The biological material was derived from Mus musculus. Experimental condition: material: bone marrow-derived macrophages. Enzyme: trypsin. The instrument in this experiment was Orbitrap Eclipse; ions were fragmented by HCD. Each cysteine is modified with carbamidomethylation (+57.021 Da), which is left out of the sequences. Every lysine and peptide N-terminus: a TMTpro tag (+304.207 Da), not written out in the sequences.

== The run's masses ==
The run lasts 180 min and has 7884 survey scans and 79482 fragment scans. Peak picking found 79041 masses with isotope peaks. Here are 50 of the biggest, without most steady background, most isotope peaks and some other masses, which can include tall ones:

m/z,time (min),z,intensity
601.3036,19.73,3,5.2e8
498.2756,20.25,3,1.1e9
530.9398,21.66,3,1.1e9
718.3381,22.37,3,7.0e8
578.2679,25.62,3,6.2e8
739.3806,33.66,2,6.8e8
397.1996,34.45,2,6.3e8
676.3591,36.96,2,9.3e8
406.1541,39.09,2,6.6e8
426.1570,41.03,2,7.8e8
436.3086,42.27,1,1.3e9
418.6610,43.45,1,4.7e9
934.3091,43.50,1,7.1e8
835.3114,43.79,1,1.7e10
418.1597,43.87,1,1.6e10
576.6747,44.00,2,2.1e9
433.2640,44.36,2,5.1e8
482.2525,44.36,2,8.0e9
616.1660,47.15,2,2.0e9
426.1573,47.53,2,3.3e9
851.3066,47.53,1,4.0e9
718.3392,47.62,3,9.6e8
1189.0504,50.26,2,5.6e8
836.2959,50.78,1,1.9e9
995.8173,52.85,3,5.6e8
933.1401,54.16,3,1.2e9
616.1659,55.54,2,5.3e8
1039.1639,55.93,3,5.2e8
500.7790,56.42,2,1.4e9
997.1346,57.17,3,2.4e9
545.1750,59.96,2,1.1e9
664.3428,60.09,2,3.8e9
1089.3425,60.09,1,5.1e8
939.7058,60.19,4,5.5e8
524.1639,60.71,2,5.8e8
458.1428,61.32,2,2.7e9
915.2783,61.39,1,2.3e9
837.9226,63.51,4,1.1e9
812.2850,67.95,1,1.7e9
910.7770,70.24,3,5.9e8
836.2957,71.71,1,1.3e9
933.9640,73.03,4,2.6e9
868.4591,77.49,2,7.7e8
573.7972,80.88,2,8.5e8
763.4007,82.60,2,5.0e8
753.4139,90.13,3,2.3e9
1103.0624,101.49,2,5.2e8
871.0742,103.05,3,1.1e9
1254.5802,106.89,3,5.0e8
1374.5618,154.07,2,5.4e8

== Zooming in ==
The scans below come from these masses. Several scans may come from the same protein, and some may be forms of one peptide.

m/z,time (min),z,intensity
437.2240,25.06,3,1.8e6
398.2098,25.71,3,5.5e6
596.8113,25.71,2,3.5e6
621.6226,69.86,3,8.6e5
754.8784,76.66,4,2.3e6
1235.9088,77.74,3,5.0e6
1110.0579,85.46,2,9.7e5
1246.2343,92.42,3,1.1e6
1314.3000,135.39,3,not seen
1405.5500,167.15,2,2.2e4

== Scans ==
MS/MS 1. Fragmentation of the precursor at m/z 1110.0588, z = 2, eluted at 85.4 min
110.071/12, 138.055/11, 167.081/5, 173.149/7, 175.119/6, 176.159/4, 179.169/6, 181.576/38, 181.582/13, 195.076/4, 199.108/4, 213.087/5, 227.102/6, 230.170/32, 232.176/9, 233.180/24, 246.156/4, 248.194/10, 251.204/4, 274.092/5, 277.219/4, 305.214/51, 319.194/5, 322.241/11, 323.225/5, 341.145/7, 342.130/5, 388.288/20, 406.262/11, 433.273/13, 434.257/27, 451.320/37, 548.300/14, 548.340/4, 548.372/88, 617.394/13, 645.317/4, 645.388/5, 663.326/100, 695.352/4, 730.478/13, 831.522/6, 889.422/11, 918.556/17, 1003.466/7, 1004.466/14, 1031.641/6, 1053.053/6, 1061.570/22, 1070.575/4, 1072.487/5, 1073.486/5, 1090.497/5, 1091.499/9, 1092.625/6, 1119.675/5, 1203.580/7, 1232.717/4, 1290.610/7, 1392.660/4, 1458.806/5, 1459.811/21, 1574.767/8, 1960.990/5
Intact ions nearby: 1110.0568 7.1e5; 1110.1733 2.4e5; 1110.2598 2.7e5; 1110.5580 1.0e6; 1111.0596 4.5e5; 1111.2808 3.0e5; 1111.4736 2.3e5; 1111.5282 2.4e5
Peak labels: y1 = 451.32, y2 = 548.37, b1 = 434.26, b2 = 548.30, b3 = 663.33, b5 = 889.42, b6 = 1003.47, b7 = 1090.50, b8 = 1203.58, b9 = 1290.61, y3-H3PO4 = 617.39, y4-H3PO4 = 730.48, y5-H3PO4 = 831.52, y6-H3PO4 = 918.56, y7-H3PO4 = 1031.64, y9-H3PO4 = 1232.72, y11-H3PO4 = 1458.81, b3-H2O = 645.32, b7-H2O = 1072.49, a1 = 406.26, PE-CO internal = 199.11, DP internal = 213.09, PE internal = 227.10, PEN internal = 341.15, DPE internal = 342.13, tag ion = 305.21, b7-H2O+i = 1073.49
Top hit: ENDPENSLSTLS(+79.97)PK
Estimated confidence: 0.99
Protein: Little elongation complex subunit 1 (Ice1, E9Q286)

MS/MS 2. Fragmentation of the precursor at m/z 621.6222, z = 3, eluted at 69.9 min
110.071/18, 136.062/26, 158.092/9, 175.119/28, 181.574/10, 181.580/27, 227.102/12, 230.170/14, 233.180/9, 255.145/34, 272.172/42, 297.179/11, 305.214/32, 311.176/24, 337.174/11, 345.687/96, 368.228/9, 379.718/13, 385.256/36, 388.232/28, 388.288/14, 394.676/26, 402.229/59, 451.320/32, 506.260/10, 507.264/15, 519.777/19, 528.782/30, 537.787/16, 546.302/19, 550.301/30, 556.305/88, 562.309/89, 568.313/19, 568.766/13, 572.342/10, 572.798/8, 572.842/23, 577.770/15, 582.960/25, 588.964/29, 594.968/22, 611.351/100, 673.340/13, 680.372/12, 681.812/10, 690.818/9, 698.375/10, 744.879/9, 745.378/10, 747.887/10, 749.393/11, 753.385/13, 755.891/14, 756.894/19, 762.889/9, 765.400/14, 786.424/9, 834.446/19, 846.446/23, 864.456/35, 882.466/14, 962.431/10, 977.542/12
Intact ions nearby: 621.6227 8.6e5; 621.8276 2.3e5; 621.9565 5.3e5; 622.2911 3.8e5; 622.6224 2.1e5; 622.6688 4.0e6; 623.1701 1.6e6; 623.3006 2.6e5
Peak labels: y1 = 175.12, y2 = 272.17, y3 = 385.26, y5 = 611.35, y8 = 962.43, b2(2+) = 311.18, b3(2+) = 394.68, y1-NH3 = 158.09, y2-NH3 = 255.15, y3-NH3 = 368.23, y6-H3PO4 = 680.37, y8-H3PO4 = 864.46, y9-H3PO4 = 977.54, b3-H3PO4(2+) = 345.69, b4-H3PO4(2+) = 402.23, b7-H3PO4(2+) = 577.77, b9-H3PO4(2+) = 690.82, p-H3PO4(3+) = 588.96, tag ion = 305.21
Top hit: CRS(+79.97)LPSS(+79.97)PELPR
Estimated confidence: 0.75
Other candidates: CRS(+79.97)LPS(+79.97)SPELPR, probability 0.25
The doubt is over which residue is modified.
Protein: Dual specificity testis-specific protein kinase 1 (Tesk1, O70146)

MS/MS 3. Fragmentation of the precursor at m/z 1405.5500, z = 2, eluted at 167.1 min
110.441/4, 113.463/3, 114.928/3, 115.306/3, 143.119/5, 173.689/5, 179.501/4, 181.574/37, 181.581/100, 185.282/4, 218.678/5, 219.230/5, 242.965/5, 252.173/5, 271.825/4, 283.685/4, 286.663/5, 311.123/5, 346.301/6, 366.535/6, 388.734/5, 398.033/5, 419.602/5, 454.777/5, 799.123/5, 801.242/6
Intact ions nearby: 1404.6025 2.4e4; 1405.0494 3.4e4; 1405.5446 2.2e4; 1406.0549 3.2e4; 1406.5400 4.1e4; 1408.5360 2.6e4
Peak labels: none
Top hit: unknown

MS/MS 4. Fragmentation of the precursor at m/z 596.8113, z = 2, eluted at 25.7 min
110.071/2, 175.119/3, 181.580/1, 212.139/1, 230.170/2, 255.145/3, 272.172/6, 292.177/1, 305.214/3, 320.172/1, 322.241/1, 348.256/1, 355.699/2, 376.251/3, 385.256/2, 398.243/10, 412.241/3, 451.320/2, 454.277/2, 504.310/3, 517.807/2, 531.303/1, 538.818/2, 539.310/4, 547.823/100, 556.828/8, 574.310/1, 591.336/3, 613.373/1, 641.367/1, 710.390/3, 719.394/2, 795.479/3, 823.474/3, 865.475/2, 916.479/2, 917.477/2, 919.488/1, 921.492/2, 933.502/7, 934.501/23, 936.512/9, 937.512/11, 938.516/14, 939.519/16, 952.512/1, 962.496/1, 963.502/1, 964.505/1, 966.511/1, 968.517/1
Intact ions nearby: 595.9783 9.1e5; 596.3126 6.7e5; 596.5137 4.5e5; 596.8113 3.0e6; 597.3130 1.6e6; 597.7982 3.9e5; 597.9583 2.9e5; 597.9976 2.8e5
Peak labels: y1 = 175.12, y2 = 272.17, y3 = 385.26, b1 = 376.25, b2 = 504.31, b3 = 641.37, y2-NH3 = 255.15, y4-H3PO4 = 454.28, y5-H3PO4 = 591.34, y6-H3PO4 = 719.39, b4-H3PO4 = 710.39, b4-H3PO4(2+) = 355.70, b5-H3PO4 = 823.47, b5-H3PO4(2+) = 412.24, a1 = 348.26, a3 = 613.37, p-H3PO4(2+) = 547.82, H immonium = 110.07, tag ion = 305.21
Top hit: AQHS(+79.97)LPR
Estimated confidence: 0.99
Protein: Dual specificity testis-specific protein kinase 1 (Tesk1, O70146)

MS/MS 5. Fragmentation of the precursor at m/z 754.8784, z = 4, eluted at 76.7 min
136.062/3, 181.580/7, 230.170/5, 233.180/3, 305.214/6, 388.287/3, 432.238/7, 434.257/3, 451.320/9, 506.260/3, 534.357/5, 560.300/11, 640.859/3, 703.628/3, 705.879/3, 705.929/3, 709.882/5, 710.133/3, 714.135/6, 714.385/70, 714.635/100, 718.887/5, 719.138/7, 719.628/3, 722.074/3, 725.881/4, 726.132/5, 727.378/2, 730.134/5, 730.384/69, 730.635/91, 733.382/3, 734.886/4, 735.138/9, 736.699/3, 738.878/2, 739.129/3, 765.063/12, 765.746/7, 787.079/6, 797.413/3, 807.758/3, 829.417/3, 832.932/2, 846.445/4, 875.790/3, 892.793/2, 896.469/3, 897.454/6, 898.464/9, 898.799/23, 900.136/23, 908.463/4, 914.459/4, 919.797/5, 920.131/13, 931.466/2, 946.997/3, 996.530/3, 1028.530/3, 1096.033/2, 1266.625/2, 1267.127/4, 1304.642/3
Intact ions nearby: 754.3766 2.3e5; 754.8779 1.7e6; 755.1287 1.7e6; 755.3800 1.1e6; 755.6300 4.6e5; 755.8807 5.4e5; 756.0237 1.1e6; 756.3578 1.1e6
Peak labels: y1 = 451.32, y9(2+) = 727.38, y15(2+) = 1028.53, y17(3+) = 787.08, b1 = 434.26, y2-CH4SO = 534.36, y15-CH4SO(2+) = 996.53, b3-H3PO4 = 560.30, b5-H3PO4(2+) = 432.24, b11-H3PO4(2+) = 733.38, b12-H3PO4(2+) = 797.41, b13-H3PO4(2+) = 832.93, b14-H3PO4(2+) = 897.45, p-H3PO4(4+) = 730.38, p-CH4SO(4+) = 738.88, tag ion = 305.21, p-H3PO4(4+)+i = 730.64, p-CH4SO(4+)+i = 739.13
Top hit: EGS(+79.97)FRVTTATEQAEREEIM(+15.99)K
Estimated confidence: 0.90
Protein: Protein numb homolog (Numb, Q9QZS3)

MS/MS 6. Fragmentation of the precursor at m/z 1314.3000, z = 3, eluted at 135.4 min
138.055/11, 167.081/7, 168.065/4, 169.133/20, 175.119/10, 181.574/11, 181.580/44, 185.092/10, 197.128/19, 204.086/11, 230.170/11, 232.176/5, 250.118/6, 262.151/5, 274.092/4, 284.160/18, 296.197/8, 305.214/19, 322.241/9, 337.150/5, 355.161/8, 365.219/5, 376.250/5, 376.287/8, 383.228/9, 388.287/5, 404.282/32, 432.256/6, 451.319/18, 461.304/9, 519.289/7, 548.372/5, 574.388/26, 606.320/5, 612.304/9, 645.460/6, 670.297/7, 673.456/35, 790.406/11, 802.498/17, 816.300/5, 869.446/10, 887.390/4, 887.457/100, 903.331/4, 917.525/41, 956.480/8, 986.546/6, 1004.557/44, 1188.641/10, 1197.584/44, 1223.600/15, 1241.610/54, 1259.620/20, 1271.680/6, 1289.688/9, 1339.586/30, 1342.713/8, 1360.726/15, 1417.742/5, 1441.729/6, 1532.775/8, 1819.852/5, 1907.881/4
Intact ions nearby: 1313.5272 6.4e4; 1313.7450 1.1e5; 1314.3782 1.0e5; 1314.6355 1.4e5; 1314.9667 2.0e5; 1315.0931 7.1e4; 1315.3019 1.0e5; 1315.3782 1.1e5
Peak labels: y1 = 175.12, y2 = 262.15, y4 = 432.26, y5 = 519.29, y6 = 606.32, y8 = 790.41, y9 = 887.46, y13 = 1339.59, y13(2+) = 670.30, b1 = 404.28, b2 = 461.30, b3 = 574.39, b4 = 673.46, b5 = 802.50, b6 = 917.53, b7 = 1004.56, b9 = 1188.64, b10 = 1289.69, b11 = 1360.73, b12 = 1417.74, b13 = 1532.78, b16 = 1819.85, y9-H2O = 869.45, y10-H3PO4 = 956.48, y13-H3PO4 = 1241.61, y15-H3PO4 = 1441.73, b7-H2O = 986.55, b10-H2O = 1271.68, b11-H2O = 1342.71, a1 = 376.29, a4 = 645.46, SP-H2O internal = 167.08, PV-CO internal = 169.13, SP internal = 185.09, PV internal = 197.13, SPV internal = 284.16, PVV internal = 296.20, SPVV internal = 383.23, tag ion = 305.21
Top hit: VGLVEDSPSTAGDGDDSPVVSLTVPSTS(+79.97)PPSSSGLSR
Estimated confidence: 0.95
Protein: Phosphofurin acidic cluster sorting protein 1 (Pacs1, Q8K212)

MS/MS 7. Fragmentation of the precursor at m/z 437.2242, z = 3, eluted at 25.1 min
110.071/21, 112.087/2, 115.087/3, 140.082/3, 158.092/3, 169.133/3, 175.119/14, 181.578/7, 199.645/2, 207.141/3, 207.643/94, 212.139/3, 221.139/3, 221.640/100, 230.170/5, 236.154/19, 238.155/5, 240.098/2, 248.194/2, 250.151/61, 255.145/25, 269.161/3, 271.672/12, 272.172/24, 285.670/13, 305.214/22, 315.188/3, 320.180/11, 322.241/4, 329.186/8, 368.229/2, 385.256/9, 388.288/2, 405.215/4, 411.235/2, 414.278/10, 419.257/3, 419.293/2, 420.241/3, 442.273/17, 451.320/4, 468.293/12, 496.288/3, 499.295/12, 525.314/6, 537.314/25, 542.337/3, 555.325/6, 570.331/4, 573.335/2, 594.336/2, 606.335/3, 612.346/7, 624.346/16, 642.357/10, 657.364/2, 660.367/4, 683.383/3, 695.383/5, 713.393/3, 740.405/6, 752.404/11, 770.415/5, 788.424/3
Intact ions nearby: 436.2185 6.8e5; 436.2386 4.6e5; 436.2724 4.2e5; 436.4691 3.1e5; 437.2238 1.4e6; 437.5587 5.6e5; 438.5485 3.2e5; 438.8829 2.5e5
Peak labels: y1 = 175.12, y2 = 272.17, y3 = 385.26, b1 = 442.27, b1(2+) = 221.64, b2 = 499.30, b2(2+) = 250.15, b3 = 570.33, b3(2+) = 285.67, b4 = 657.36, b4(2+) = 329.19, y1-NH3 = 158.09, y2-NH3 = 255.15, y3-NH3 = 368.23, y4-H3PO4 = 468.29, y5-H3PO4 = 555.33, y6-H3PO4 = 642.36, y7-H3PO4 = 713.39, y8-H3PO4 = 770.42, b4-H2O(2+) = 320.18, a1 = 414.28, a3 = 542.34, H immonium = 110.07, R-NH3 immonium = 112.09, tag ion = 305.21
Top hit: HGASST(+79.97)LPR
Estimated confidence: 0.55
Other candidates: HGASS(+79.97)TLPR, probability 0.30; HGAS(+79.97)STLPR, probability 0.15
The doubt is over which residue is modified.
Protein: Ral guanine nucleotide dissociation stimulator (Ralgds, Q03385)

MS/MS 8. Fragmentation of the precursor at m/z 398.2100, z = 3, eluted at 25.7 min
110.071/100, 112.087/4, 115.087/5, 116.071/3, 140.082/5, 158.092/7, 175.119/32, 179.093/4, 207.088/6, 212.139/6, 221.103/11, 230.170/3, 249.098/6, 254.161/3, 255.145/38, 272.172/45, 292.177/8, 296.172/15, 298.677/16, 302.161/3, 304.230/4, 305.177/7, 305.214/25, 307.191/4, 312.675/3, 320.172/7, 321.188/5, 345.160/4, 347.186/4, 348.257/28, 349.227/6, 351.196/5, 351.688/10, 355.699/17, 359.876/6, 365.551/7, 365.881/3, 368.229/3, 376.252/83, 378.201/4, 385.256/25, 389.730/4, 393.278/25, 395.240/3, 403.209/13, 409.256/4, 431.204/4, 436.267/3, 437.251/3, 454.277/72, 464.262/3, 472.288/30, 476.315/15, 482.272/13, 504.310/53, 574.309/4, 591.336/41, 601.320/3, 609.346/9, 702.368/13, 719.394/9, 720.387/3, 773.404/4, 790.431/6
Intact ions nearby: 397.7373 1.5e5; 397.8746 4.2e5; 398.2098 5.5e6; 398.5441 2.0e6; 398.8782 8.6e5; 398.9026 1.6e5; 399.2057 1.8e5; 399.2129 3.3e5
Same neutral mass as scan 4, at another charge and at about the same time. Shared peaks include scan 4's b1, b2, y1, y2 and y3.
Peak labels: y1 = 175.12, y2 = 272.17, y3 = 385.26, y5(2+) = 345.16, b1 = 376.25, b2 = 504.31, b3(2+) = 321.19, y1-NH3 = 158.09, y2-H2O = 254.16, y2-NH3 = 255.15, y3-NH3 = 368.23, y4-H3PO4 = 454.28, y5-H3PO4 = 591.34, y5-H3PO4(2+) = 296.17, y6-H3PO4 = 719.39, b3-NH3(2+) = 312.68, b4-H3PO4(2+) = 355.70, a1 = 348.26, a2 = 476.32, p-H3PO4(3+) = 365.55, H immonium = 110.07, R-NH3 immonium = 112.09, tag ion = 305.21
Top hit: AQHS(+79.97)LPR
Estimated confidence: 0.99
Protein: Dual specificity testis-specific protein kinase 1 (Tesk1, O70146)

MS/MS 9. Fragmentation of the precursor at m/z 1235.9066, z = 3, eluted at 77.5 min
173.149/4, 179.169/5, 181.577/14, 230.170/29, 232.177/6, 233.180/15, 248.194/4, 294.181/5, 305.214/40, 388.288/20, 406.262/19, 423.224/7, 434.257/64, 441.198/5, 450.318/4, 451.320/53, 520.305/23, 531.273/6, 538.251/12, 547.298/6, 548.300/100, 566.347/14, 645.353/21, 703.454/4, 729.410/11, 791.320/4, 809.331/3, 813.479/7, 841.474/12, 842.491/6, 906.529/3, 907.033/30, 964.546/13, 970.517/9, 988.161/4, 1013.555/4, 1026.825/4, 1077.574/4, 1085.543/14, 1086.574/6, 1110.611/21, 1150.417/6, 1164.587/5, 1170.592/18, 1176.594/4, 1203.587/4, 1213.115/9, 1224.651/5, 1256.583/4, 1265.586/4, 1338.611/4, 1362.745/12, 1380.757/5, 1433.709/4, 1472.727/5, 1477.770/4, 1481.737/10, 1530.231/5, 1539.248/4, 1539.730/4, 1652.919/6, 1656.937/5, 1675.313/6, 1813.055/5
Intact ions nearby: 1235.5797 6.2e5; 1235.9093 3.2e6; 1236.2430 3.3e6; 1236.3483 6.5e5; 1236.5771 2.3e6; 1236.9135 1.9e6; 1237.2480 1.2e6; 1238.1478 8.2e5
Peak labels: y1 = 451.32, y2 = 566.35, y3 = 729.41, y4 = 842.49, y6 = 1013.56, y7 = 1110.61, y8 = 1224.65, y9 = 1380.76, y10 = 1813.06, y10(2+) = 907.03, y11(2+) = 964.55, y13(2+) = 1086.57, b1 = 434.26, b2 = 548.30, b3 = 645.35, b5 = 841.47, b6 = 970.52, b7 = 1085.54, y7-NH3(2+) = 547.30, y9-H2O = 1362.75, y13-H2O(2+) = 1077.57, b2-NH3 = 531.27, a1 = 406.26, a2 = 520.31, a5 = 813.48, PPV internal = 294.18, PPVE internal = 423.22, PVED internal = 441.20, PPVED internal = 538.25, KRN internal = 703.45, tag ion = 305.21
Top hit: ENPPVEDS(+79.97)S(+79.97)DEDDKRNPGNLYDK
Estimated confidence: 0.99
Protein: Dolichyl-diphosphooligosaccharide--protein glycosyltransferase subunit STT3B (Stt3b, Q3TDQ1)

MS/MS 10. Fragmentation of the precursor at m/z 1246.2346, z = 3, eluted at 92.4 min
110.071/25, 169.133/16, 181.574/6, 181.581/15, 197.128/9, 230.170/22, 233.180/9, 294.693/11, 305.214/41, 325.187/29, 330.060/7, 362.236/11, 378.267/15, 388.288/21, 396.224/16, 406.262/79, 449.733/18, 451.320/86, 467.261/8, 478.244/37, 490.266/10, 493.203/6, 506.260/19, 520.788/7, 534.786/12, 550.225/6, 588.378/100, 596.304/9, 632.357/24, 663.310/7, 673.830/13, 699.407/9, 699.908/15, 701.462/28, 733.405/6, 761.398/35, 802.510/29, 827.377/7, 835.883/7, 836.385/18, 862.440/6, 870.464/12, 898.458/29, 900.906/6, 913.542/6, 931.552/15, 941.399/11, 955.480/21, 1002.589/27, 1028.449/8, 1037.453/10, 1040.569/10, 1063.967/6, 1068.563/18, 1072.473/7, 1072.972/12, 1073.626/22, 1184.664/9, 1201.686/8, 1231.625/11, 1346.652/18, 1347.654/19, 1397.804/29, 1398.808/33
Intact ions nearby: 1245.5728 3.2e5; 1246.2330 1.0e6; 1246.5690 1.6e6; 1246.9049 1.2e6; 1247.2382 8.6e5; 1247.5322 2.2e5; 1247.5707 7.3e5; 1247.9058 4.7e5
Peak labels: y1 = 451.32, y2 = 588.38, y2(2+) = 294.69, y3 = 701.46, y4 = 802.51, y5 = 931.55, y6 = 1002.59, y7 = 1073.63, y8 = 1201.69, y10 = 1397.80, y10(2+) = 699.41, b1 = 406.26, b3 = 632.36, b4 = 761.40, b5 = 898.46, b5(2+) = 449.73, b6 = 955.48, b6(2+) = 478.24, b7 = 1068.56, b7(2+) = 534.79, b8 = 1231.63, b9 = 1346.65, b9(2+) = 673.83, y5-H2O = 913.54, y8-NH3 = 1184.66, a1 = 378.27, a4 = 733.41, a5 = 870.46, a7 = 1040.57, PV-CO internal = 169.13, PV internal = 197.13, PVQ internal = 325.19, APVQ internal = 396.22, PVQAA internal = 467.26, PEEH internal = 493.20, PEEHG internal = 550.23, PVQAAE internal = 596.30, PEEHGL internal = 663.31, H immonium = 110.07, tag ion = 305.21, y10(2+)+i = 699.91, b9+i = 1347.65, y10+i = 1398.81
Top hit: TPEEHGLYDGS(+79.97)TDEES(+79.97)GAPVQAAETLHK
Estimated confidence: 0.45
Other candidates: TPEEHGLYDGS(+79.97)T(+79.97)DEESGAPVQAAETLHK, probability 0.30; TPEEHGLYDGST(+79.97)DEES(+79.97)GAPVQAAETLHK, probability 0.20
The doubt is over which residue is modified.
Protein: DNA repair protein XRCC4 (Xrcc4, Q924T3)

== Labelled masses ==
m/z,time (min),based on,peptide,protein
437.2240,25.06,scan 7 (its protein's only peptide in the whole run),HGASST(+79.97)LPR (site uncertain),Ralgds (rests on one peptide)
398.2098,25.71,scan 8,AQHS(+79.97)LPR,Tesk1
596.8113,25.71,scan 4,AQHS(+79.97)LPR,Tesk1
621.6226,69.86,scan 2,CRS(+79.97)LPSS(+79.97)PELPR (site uncertain),Tesk1
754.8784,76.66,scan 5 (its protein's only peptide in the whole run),EGS(+79.97)FRVTTATEQAEREEIM(+15.99)K,Numb (rests on one peptide)
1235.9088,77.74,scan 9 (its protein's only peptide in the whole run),ENPPVEDS(+79.97)S(+79.97)DEDDKRNPGNLYDK,Stt3b (rests on one peptide)
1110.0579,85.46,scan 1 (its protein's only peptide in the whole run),ENDPENSLSTLS(+79.97)PK,Ice1 (rests on one peptide)
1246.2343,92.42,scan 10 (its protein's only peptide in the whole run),TPEEHGLYDGS(+79.97)TDEES(+79.97)GAPVQAAETLHK (site uncertain),Xrcc4 (rests on one peptide)
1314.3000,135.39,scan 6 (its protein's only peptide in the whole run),VGLVEDSPSTAGDGDDSPVVSLTVPSTS(+79.97)PPSSSGLSR,Pacs1 (rests on one peptide)
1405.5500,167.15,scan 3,unassigned,-

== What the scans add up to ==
- Scans 2, 4 and 8: 2 peptides of Dual specificity testis-specific protein kinase 1 (Tesk1, O70146). These scans cover residues 437-448 and 538-544 of its 627 residues.